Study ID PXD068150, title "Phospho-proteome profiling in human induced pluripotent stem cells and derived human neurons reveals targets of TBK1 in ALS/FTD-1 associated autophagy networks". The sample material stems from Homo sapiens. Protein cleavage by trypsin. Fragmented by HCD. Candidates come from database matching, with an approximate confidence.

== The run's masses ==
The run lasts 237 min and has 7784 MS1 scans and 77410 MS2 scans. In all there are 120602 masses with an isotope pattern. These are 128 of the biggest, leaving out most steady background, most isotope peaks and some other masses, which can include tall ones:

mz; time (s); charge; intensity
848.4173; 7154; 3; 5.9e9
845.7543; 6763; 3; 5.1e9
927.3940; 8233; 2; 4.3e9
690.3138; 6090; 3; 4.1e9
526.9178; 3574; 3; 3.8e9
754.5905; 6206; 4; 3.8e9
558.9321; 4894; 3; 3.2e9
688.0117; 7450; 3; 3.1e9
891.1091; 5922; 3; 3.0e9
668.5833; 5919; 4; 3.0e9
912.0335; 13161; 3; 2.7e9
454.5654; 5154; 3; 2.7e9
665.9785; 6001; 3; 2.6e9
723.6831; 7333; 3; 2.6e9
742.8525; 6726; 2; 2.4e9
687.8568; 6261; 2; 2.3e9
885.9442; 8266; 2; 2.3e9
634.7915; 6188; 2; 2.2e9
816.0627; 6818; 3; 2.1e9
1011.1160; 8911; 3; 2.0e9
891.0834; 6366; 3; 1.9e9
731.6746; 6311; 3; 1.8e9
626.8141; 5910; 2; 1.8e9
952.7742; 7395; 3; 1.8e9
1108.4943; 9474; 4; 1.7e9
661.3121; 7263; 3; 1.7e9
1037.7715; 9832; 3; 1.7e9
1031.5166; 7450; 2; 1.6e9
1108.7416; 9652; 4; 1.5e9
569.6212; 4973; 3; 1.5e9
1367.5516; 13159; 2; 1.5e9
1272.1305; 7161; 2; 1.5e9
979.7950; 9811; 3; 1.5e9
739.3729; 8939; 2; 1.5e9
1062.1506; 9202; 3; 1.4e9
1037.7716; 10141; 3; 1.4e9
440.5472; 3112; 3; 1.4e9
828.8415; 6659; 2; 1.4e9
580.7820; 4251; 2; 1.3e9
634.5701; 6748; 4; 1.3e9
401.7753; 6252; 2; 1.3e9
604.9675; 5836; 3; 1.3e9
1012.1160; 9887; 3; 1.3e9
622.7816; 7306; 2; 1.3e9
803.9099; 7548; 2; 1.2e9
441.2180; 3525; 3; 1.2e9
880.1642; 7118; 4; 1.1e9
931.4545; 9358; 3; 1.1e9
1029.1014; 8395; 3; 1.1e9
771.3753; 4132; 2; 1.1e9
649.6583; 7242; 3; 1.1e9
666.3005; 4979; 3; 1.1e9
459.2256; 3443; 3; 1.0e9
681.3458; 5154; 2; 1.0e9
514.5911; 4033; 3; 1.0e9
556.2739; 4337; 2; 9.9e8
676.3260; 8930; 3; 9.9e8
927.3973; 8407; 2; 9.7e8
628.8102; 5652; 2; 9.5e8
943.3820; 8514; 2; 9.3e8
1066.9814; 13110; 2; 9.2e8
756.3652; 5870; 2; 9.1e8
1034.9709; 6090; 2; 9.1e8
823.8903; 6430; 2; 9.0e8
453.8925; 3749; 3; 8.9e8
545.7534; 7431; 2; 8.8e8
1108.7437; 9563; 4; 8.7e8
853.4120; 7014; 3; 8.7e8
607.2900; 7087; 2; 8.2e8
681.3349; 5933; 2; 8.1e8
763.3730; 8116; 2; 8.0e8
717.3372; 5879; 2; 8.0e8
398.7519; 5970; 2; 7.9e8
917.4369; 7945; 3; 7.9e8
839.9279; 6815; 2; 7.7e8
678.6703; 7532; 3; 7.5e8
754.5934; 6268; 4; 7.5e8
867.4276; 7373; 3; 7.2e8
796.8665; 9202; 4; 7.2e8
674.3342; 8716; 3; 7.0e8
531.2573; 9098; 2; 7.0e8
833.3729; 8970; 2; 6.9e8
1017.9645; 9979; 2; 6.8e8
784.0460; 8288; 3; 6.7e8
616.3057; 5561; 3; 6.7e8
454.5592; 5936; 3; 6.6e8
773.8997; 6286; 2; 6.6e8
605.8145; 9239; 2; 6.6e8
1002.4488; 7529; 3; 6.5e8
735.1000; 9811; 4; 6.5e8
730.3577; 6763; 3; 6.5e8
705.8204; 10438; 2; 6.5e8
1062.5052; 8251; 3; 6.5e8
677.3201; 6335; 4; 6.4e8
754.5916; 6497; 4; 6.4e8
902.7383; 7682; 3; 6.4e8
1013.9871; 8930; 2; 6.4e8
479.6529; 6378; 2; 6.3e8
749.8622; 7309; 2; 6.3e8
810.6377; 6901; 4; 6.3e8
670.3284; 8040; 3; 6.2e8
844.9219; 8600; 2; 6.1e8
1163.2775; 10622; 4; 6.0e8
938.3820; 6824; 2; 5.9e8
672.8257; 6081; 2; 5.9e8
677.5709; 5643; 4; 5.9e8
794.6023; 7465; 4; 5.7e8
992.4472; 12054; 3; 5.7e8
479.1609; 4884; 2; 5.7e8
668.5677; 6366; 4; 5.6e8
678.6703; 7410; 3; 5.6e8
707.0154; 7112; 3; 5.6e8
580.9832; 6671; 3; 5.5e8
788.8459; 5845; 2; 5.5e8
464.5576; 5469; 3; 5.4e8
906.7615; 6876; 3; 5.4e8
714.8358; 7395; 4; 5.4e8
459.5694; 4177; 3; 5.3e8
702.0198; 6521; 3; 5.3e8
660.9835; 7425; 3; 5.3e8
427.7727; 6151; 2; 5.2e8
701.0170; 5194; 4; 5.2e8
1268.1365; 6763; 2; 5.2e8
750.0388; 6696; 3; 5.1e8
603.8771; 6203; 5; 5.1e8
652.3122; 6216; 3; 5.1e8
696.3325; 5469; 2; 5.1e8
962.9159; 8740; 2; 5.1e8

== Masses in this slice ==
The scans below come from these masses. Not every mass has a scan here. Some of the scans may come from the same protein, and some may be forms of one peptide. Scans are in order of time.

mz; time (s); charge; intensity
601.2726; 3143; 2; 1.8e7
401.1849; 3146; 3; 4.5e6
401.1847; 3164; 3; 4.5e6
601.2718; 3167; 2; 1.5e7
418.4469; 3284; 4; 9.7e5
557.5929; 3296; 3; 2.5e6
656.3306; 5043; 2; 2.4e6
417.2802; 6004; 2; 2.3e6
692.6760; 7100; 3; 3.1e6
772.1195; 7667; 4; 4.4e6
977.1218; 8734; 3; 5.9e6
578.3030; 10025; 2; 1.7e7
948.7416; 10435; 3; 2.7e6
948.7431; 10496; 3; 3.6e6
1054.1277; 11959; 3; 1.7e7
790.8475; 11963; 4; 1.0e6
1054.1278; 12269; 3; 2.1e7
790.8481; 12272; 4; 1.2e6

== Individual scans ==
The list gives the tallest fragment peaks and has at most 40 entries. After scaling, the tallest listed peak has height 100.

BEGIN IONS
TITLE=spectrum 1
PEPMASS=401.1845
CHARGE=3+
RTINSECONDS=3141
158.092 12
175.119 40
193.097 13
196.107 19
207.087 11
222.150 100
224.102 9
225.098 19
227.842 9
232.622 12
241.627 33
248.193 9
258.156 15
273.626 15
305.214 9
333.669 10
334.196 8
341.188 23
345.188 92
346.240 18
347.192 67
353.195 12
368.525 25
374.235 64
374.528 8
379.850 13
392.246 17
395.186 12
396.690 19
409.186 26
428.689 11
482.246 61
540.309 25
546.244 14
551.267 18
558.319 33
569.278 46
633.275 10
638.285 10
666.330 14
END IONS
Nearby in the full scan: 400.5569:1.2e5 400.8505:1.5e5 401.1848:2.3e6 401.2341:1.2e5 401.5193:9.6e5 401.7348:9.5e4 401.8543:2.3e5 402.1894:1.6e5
Fragment annotation: 158.092: y1-NH3, 175.119: y1, 241.627: y4-CH4SO++, 258.156: y2-CH4SO, 273.626: y4++, 305.214: whole tag, 345.188: y3-CH4SO, 368.525: parent-H3PO4+++, 379.850: parent-CH4SO+++, 409.186: y3, 482.246: y4-CH4SO, 546.244: y4, 558.319: b3-H3PO4, 569.278: y5-CH4SO, 633.275: y5, 638.285: b3-H2O, 666.330: y6-CH4SO
Putative peptide: [TMTpro]-S[Phospho]PSHSM[Oxidation]R, probability 85%; alternatively [TMTpro]-SPS[Phospho]HSM[Oxidation]R, probability 10%
Localization is not certain.

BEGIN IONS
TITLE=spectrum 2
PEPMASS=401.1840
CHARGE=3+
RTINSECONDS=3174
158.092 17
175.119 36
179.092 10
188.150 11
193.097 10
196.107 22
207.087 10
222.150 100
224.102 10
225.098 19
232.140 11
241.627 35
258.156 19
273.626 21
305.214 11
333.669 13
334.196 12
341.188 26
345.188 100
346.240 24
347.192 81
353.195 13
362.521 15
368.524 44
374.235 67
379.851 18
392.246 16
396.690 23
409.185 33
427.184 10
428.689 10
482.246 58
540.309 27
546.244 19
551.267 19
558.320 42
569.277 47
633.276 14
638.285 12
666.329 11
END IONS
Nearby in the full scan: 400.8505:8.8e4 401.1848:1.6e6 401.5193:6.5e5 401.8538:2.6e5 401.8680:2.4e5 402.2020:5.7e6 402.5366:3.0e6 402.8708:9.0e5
Same precursor as scan 1. Recurring here: scan 1's y1, y3, y4, y4++ and y5.
Fragment annotation: 158.092: y1-NH3, 175.119: y1, 241.627: y4-CH4SO++, 258.156: y2-CH4SO, 273.626: y4++, 305.214: whole tag, 345.188: y3-CH4SO, 368.524: parent-H3PO4+++, 379.851: parent-CH4SO+++, 409.185: y3, 482.246: y4-CH4SO, 546.244: y4, 558.320: b3-H3PO4, 569.277: y5-CH4SO, 633.276: y5, 638.285: b3-H2O, 666.329: y6-CH4SO
Putative peptide: [TMTpro]-S[Phospho]PSHSM[Oxidation]R, probability 90%; alternatively [TMTpro]-SPS[Phospho]HSM[Oxidation]R, probability 5%
Localization is not certain.

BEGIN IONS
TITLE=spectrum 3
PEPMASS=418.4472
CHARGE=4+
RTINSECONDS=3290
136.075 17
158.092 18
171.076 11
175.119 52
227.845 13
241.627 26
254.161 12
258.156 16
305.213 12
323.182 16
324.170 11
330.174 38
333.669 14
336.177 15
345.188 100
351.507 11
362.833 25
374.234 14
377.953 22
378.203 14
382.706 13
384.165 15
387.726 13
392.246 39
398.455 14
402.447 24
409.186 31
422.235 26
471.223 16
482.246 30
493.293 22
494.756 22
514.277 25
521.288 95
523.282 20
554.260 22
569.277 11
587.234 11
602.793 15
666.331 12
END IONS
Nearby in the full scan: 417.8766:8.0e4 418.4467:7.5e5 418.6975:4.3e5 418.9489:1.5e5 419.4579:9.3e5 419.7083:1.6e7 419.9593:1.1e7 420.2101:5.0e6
Fragment annotation: 158.092: y1-NH3, 175.119: y1, 254.161: internal PR, 258.156: y2-CH4SO, 305.213: whole tag, 345.188: y3-CH4SO, 384.165: y9+++, 387.726: b4++, 392.246: b1, 402.447: parent-CH4SO++++, 409.186: y3, 422.235: b5-H3PO4++, 471.223: b5++, 482.246: y4-CH4SO, 493.293: a2, 514.277: b7-H3PO4++, 521.288: b2, 554.260: b7-H2O++, 569.277: y5-CH4SO, 666.331: y6-CH4SO
Putative peptide: [TMTpro]-SEPRS[Phospho]PSHSM[Oxidation]R, probability 70%; alternatively [TMTpro]-SEPRSPS[Phospho]HSM[Oxidation]R, probability 25%
Localization is not certain.

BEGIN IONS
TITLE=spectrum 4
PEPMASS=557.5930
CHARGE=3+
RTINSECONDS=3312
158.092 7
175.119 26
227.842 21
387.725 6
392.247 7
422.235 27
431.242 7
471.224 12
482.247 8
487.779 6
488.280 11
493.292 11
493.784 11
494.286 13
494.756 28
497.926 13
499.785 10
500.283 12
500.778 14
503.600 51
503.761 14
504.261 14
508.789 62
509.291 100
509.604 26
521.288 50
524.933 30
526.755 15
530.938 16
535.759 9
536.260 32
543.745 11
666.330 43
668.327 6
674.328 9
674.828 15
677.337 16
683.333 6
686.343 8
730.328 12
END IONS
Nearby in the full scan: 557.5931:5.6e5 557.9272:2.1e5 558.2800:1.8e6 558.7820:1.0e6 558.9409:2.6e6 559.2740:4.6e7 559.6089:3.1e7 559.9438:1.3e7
Fragment annotation: 158.092: y1-NH3, 175.119: y1, 387.725: b4++, 392.247: b1, 422.235: b5-H3PO4++, 471.224: b5++, 482.247: y4-CH4SO, 493.292: a2, 521.288: b2, 524.933: parent-H3PO4+++, 526.755: y9-H3PO4++, 536.260: parent-CH4SO+++, 666.330: y6-CH4SO, 730.328: y6
Putative peptide: [TMTpro]-SEPRS[Phospho]PSHSM[Oxidation]R, probability 98%

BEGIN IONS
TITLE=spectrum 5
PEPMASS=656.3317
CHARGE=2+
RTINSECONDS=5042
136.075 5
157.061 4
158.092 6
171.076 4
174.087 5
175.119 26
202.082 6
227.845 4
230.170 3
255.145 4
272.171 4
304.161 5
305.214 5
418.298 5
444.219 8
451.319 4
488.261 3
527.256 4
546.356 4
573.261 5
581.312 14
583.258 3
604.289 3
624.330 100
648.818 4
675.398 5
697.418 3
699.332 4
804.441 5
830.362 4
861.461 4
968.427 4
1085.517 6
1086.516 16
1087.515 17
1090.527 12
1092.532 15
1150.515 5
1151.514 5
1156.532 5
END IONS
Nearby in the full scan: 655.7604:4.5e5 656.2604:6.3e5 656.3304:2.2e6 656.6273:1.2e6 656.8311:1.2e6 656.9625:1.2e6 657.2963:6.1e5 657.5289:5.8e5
Fragment annotation: 158.092: y1-NH3, 175.119: y1, 304.161: y2, 305.214: whole tag, 418.298: b1, 444.219: y4-CH4SO, 546.356: b2, 573.261: y5-CH4SO, 624.330: parent-CH4SO++, 675.398: b3, 804.441: b4, 830.362: y7-CH4SO, 861.461: b5
Putative peptide: [TMTpro]-LQEEGM[Oxidation]ER, probability 99%

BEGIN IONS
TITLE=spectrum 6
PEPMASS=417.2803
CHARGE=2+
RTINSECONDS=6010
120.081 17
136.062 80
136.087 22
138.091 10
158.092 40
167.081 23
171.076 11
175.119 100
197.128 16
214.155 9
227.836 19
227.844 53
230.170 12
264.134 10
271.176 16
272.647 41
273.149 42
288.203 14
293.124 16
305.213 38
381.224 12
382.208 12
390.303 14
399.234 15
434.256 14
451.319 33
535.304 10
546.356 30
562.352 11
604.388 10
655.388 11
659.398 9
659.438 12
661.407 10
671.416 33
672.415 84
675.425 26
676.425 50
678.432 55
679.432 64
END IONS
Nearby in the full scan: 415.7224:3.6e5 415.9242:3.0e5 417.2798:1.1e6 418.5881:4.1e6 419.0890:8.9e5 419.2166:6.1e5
Fragment annotation: no ion series assigned
Putative peptide: no reliable match

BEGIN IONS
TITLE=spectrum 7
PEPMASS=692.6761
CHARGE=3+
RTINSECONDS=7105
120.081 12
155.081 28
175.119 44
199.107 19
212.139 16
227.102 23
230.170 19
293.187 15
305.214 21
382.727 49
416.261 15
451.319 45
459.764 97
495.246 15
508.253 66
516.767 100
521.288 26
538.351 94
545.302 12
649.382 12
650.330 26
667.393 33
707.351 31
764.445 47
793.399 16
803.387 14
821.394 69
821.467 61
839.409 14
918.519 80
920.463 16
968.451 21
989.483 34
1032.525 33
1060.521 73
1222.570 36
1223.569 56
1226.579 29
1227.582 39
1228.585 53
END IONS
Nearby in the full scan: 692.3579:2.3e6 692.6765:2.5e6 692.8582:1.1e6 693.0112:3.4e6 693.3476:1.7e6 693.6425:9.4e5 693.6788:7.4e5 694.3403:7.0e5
Fragment annotation: 155.081: internal PG, 199.107: internal PE-CO, 227.102: internal PE, 305.214: whole tag, 382.727: y4++, 451.319: y1, 459.764: y6++, 521.288: b2, 538.351: y2, 649.382: y3-H2O, 650.330: b3, 667.393: y3, 707.351: b4, 764.445: y4, 793.399: a5, 803.387: b5-H2O, 821.394: b5, 821.467: y5, 918.519: y6, 920.463: b6, 989.483: b7-H3PO4, 1060.521: b8-H3PO4
Putative peptide: [TMTpro]-SEEGNVS[Phospho]APGPESK[TMTpro], probability 99%
Likely also present: [TMTpro]-FEEEELQR (2+), giving 175.119: y1, 416.261: y3, 545.302: y4, 839.409: b4, 968.451: b5

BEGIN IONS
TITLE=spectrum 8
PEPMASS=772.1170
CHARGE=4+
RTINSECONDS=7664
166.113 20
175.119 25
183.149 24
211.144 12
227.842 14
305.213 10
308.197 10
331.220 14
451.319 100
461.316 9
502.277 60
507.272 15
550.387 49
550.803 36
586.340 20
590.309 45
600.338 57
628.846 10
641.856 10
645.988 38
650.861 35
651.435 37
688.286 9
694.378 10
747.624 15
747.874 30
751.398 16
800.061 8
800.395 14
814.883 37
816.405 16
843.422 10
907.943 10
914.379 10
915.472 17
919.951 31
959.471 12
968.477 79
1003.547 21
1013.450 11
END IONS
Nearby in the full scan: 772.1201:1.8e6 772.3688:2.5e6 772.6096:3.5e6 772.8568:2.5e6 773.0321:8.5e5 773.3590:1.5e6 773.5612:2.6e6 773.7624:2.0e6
Fragment annotation: 166.113: y2++, 175.119: y1, 183.149: internal PL-CO, 211.144: internal PL, 305.213: whole tag, 308.197: internal PPL, 331.220: y2, 507.272: b2, 590.309: b3-H3PO4, 645.988: y17+++, 688.286: b3, 747.624: parent-H3PO4++++, 747.874: parent-H3PO4++++ M+1, 800.061: y21+++, 800.395: y21+++ M+1, 814.883: y14++, 816.405: b5-H3PO4, 914.379: b5, 915.472: b6-H3PO4, 919.951: y16++, 959.471: y17-H2O++, 968.477: y17++, 1013.450: b6
Putative peptide: [TMTpro]-SDT[Phospho]PEVHPPLPISQSPENESNDRR, probability 90%

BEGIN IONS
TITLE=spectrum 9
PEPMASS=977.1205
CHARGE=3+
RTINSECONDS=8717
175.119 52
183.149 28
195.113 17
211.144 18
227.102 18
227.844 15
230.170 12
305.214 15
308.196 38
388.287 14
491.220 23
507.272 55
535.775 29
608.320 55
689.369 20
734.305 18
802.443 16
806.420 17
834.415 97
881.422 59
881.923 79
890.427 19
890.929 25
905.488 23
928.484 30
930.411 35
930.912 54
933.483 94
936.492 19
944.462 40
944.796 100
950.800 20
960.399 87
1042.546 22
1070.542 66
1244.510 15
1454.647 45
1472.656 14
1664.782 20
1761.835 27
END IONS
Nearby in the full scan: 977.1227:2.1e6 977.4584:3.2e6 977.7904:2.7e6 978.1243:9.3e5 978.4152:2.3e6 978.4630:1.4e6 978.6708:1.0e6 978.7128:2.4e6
Fragment annotation: 175.119: y1, 183.149: internal PL-CO, 195.113: internal PP, 211.144: internal PL, 227.102: internal PE, 305.214: whole tag, 308.196: internal PPL, 491.220: y4, 507.272: b2, 535.775: b7++, 608.320: b3, 689.369: b10++, 734.305: y6, 806.420: a5, 834.415: b5, 881.422: y16-H3PO4++, 881.923: y16-H3PO4++ M+1, 905.488: a6, 930.411: y16++, 930.912: y16++ M+1, 933.483: b6, 936.492: b15-H3PO4++, 944.462: parent-H3PO4+++, 944.796: parent-H3PO4+++ M+1, 960.399: y8, 1042.546: a7, 1070.542: b7, 1244.510: y11-H3PO4, 1454.647: y13-H3PO4, 1664.782: y15-H3PO4, 1761.835: y16-H3PO4
Putative peptide: [TMTpro]-SDTPEVHPPLPISQS[Phospho]PENESNDR, probability 95%; alternatively [TMTpro]-SDTPEVHPPLPIS[Phospho]QSPENESNDR, probability 5%
Localization is not certain.

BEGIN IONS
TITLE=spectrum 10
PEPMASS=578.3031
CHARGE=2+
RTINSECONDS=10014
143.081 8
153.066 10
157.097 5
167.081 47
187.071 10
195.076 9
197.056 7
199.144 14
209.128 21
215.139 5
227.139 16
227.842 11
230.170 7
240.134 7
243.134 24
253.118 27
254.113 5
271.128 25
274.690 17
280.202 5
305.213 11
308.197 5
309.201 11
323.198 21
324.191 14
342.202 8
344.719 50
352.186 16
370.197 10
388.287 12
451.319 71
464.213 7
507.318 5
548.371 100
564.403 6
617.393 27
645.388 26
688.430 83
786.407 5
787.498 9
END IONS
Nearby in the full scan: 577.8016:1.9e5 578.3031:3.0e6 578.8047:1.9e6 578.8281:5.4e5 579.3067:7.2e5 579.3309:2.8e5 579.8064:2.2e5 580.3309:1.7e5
Fragment annotation: 305.213: whole tag, 451.319: y1, 548.371: y2, 617.393: y3-H3PO4
Putative peptide: [Acetyl]-VAEVS[Phospho]PK[TMTpro], probability 95%

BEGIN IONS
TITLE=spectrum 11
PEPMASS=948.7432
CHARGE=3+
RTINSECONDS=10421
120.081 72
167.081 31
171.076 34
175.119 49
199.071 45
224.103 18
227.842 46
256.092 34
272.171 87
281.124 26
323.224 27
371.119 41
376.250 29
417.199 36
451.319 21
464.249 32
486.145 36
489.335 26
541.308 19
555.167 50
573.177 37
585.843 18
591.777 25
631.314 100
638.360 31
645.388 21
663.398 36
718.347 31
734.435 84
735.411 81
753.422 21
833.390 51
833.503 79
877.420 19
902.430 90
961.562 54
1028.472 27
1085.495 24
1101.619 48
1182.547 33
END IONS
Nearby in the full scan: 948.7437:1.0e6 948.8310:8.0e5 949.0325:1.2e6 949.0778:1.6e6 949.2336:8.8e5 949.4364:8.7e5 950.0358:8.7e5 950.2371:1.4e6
Fragment annotation: 175.119: y1, 376.250: b1, 489.335: b2, 591.777: y13-H3PO4++, 631.314: y6, 645.388: b4-H2O, 663.398: b4, 718.347: y7, 734.435: b5, 833.503: b6, 902.430: y9, 961.562: b7, 1028.472: y11-H3PO4, 1085.495: y12-H3PO4, 1101.619: b9-H3PO4, 1182.547: y13-H3PO4
Putative peptide: [TMTpro]-ALSSAVQAS[Phospho]PTS[Phospho]PGGS[Phospho]PSSPSSGQR, probability 85%; alternatively [TMTpro]-ALSSAVQAS[Phospho]PT[Phospho]SPGGS[Phospho]PSSPSSGQR, probability 10%
Localization is not certain.

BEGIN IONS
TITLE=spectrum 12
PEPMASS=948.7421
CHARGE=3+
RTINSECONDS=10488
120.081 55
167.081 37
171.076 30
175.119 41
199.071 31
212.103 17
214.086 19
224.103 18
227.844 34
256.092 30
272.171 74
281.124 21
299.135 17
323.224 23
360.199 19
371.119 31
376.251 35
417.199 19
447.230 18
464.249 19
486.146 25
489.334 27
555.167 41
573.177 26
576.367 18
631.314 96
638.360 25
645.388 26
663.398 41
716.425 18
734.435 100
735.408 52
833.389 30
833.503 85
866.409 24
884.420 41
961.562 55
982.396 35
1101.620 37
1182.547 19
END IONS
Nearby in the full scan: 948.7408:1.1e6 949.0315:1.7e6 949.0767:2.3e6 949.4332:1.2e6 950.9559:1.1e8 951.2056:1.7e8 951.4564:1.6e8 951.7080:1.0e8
The same precursor as scan 11. A modification may sit on another residue here, which would move the fragments between the two sites. Shared peaks include that scan's b1, b2, b4, b5, b6, b7, y1 and y6.
Fragment annotation: 175.119: y1, 212.103: internal PGG, 299.135: internal PGGS, 360.199: y3, 376.251: b1, 447.230: y4, 489.334: b2, 576.367: b3, 631.314: y6, 645.388: b4-H2O, 663.398: b4, 716.425: b5-H2O, 734.435: b5, 833.503: b6, 884.420: y9-H3PO4, 961.562: b7, 982.396: y9, 1101.620: b9-H3PO4, 1182.547: y13-H3PO4
Putative peptide: [TMTpro]-ALSSAVQAS[Phospho]PTS[Phospho]PGGSPSS[Phospho]PSSGQR, probability 70%; alternatively [TMTpro]-ALSSAVQAS[Phospho]PTS[Phospho]PGGSPS[Phospho]SPSSGQR, probability 10%; alternatively [TMTpro]-ALSSAVQAS[Phospho]PT[Phospho]SPGGSPSS[Phospho]PSSGQR, probability 5%; alternatively [TMTpro]-ALSSAVQAS[Phospho]PTSPGGS[Phospho]PSS[Phospho]PSSGQR, probability 5%
Localization is not certain.

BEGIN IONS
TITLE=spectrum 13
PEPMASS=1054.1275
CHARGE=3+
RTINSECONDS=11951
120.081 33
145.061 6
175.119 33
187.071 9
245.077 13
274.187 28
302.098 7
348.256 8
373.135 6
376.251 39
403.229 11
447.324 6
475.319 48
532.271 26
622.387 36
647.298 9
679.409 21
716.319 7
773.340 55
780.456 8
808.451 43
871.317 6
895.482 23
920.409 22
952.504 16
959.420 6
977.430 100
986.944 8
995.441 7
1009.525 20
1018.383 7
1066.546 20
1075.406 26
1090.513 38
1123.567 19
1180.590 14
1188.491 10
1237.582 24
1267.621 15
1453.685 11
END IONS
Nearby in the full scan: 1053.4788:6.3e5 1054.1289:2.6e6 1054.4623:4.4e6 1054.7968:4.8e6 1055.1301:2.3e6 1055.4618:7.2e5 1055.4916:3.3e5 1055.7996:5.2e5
Fragment annotation: 120.081: F immonium, 145.061: internal SG, 175.119: y1, 187.071: internal GE, 245.077: internal ED, 274.187: y2, 302.098: internal GED, 348.256: a1, 373.135: internal DEQ, 376.251: b1, 403.229: y3, 447.324: a2, 475.319: b2, 532.271: y4, 622.387: b3, 647.298: y5, 679.409: b4, 716.319: y6-H3PO4, 773.340: y7-H3PO4, 780.456: a5, 808.451: b5, 871.317: y7, 895.482: b6, 920.409: y8-H3PO4, 952.504: b7, 977.430: y9-H3PO4, 1009.525: b8, 1018.383: y8, 1066.546: b9, 1075.406: y9, 1090.513: y10-H3PO4, 1123.567: b10, 1180.590: b11, 1188.491: y10, 1237.582: y11-H3PO4, 1267.621: b12, 1453.685: b14
Putative peptide: [TMTpro]-AVFGESGGGGGSGEDEQFLGFGS[Phospho]DEEVR, probability 99%

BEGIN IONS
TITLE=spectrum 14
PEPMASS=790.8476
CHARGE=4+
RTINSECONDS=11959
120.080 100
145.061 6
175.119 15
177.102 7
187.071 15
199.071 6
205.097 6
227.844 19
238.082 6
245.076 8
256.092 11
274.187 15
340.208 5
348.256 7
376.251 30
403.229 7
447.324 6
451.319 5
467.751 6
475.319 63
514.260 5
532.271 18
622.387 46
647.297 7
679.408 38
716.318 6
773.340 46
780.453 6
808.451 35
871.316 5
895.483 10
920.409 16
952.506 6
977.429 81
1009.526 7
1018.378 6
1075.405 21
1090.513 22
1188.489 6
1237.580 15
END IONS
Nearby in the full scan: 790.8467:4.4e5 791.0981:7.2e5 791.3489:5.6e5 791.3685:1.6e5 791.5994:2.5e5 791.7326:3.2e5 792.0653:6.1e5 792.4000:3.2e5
Same neutral mass as scan 13, in a different charge state and at about the same time. The peaks in common include that scan's y2, y3, y4, y5, y7, y8, y9 and y10.
Fragment annotation: 120.080: F immonium, 145.061: internal SG, 175.119: y1, 177.102: internal FG-CO, 187.071: internal GE, 205.097: internal FG, 245.076: internal ED, 274.187: y2, 348.256: a1, 376.251: b1, 403.229: y3, 447.324: a2, 475.319: b2, 514.260: y4-H2O, 532.271: y4, 622.387: b3, 647.297: y5, 679.408: b4, 716.318: y6-H3PO4, 773.340: y7-H3PO4, 780.453: a5, 808.451: b5, 871.316: y7, 895.483: b6, 920.409: y8-H3PO4, 952.506: b7, 977.429: y9-H3PO4, 1009.526: b8, 1018.378: y8, 1075.405: y9, 1090.513: y10-H3PO4, 1188.489: y10, 1237.580: y11-H3PO4
Putative peptide: [TMTpro]-AVFGESGGGGGSGEDEQFLGFGS[Phospho]DEEVR, probability 99%

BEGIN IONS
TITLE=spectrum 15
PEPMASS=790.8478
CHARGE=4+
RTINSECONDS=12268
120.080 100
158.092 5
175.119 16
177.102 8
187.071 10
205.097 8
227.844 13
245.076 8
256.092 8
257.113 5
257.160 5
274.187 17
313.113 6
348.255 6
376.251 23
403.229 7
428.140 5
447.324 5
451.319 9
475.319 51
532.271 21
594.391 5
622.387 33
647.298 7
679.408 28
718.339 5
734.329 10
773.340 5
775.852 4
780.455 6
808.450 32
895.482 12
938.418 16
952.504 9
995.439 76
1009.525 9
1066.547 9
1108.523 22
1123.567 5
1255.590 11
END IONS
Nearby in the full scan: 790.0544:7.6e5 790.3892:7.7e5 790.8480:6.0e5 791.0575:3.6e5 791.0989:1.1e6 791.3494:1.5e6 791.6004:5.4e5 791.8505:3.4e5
Same precursor as scan 14, but 5 min later. A modification may sit on another residue here, which would move the fragments between the two sites. Shared peaks include that scan's b6, b7, b8, y1, y2, y3, y4 and y5.
Fragment annotation: 120.080: F immonium, 158.092: y1-NH3, 175.119: y1, 177.102: internal FG-CO, 187.071: internal GE, 205.097: internal FG, 245.076: internal ED, 257.160: y2-NH3, 274.187: y2, 348.255: a1, 376.251: b1, 403.229: y3, 447.324: a2, 475.319: b2, 532.271: y4, 594.391: a3, 622.387: b3, 647.298: y5, 679.408: b4, 734.329: y6, 773.340: y7-H2O, 780.455: a5, 808.450: b5, 895.482: b6, 938.418: y8, 952.504: b7, 995.439: y9, 1009.525: b8, 1066.547: b9, 1108.523: y10, 1123.567: b10, 1255.590: y11
Putative peptide: [TMTpro]-AVFGESGGGGGS[Phospho]GEDEQFLGFGSDEEVR, probability 99%

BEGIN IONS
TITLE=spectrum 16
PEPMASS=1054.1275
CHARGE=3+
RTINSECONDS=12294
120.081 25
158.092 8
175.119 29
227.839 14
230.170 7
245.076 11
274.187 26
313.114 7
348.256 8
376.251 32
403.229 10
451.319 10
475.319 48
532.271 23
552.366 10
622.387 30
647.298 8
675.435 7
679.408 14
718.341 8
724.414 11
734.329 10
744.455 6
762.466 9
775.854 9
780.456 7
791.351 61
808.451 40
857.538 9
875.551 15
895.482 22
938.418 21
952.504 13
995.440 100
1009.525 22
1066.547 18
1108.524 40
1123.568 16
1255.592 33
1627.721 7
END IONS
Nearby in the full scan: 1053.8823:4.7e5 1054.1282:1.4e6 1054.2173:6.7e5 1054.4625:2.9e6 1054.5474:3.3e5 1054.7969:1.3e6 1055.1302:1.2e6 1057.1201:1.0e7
The same precursor as scan 13, but 6 min later. A modification may sit on another residue here, which would move the fragments between the two sites. Shared peaks include that scan's b8, b9, b10, y1, y2, y3, y4 and y5.
Fragment annotation: 120.081: F immonium, 158.092: y1-NH3, 175.119: y1, 245.076: internal ED, 274.187: y2, 348.256: a1, 376.251: b1, 403.229: y3, 475.319: b2, 532.271: y4, 622.387: b3, 647.298: y5, 679.408: b4, 734.329: y6, 780.456: a5, 791.351: y7, 808.451: b5, 895.482: b6, 938.418: y8, 952.504: b7, 995.440: y9, 1009.525: b8, 1066.547: b9, 1108.524: y10, 1123.568: b10, 1255.592: y11, 1627.721: y14
Putative peptide: [TMTpro]-AVFGESGGGGGS[Phospho]GEDEQFLGFGSDEEVR, probability 99%

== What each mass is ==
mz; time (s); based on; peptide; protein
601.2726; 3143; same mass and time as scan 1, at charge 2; [TMTpro]-S[Phospho]PSHSM[Oxidation]R (site uncertain); KMT2A
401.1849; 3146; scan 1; [TMTpro]-S[Phospho]PSHSM[Oxidation]R (site uncertain); KMT2A
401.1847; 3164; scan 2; [TMTpro]-S[Phospho]PSHSM[Oxidation]R (site uncertain); KMT2A
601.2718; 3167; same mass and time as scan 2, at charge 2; [TMTpro]-S[Phospho]PSHSM[Oxidation]R (site uncertain); KMT2A
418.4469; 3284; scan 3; [TMTpro]-SEPRS[Phospho]PSHSM[Oxidation]R (site uncertain); KMT2A
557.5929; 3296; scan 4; [TMTpro]-SEPRS[Phospho]PSHSM[Oxidation]R; KMT2A
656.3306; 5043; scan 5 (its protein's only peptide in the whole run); [TMTpro]-LQEEGM[Oxidation]ER; LRSAM1 (rests on one peptide)
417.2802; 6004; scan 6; unlabelled; -
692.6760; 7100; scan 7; [TMTpro]-SEEGNVS[Phospho]APGPESK[TMTpro]; KMT2A
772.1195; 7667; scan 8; [TMTpro]-SDT[Phospho]PEVHPPLPISQSPENESNDRR; KMT2A
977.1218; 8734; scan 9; [TMTpro]-SDTPEVHPPLPISQS[Phospho]PENESNDR (site uncertain); KMT2A
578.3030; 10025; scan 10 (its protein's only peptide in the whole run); [Acetyl]-VAEVS[Phospho]PK[TMTpro]; POTEA (rests on one peptide)
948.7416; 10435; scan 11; [TMTpro]-ALSSAVQAS[Phospho]PTS[Phospho]PGGS[Phospho]PSSPSSGQR (site uncertain); KMT2A
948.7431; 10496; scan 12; [TMTpro]-ALSSAVQAS[Phospho]PTS[Phospho]PGGSPSS[Phospho]PSSGQR (site uncertain); KMT2A
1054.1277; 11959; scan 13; [TMTpro]-AVFGESGGGGGSGEDEQFLGFGS[Phospho]DEEVR; KMT2A
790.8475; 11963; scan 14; [TMTpro]-AVFGESGGGGGSGEDEQFLGFGS[Phospho]DEEVR; KMT2A
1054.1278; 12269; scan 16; [TMTpro]-AVFGESGGGGGS[Phospho]GEDEQFLGFGSDEEVR; KMT2A
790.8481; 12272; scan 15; [TMTpro]-AVFGESGGGGGS[Phospho]GEDEQFLGFGSDEEVR; KMT2A

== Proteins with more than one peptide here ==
- Scans 1, 2, 3, 4, 7, 8, 9, 11, 12, 13, 14, 15 and 16: 7 peptides of Histone-lysine N-methyltransferase 2A (KMT2A, Q03164). These scans cover residues 131-158, 504-527, 746-756, 1271-1284 and 3500-3524 of its 3969 residues.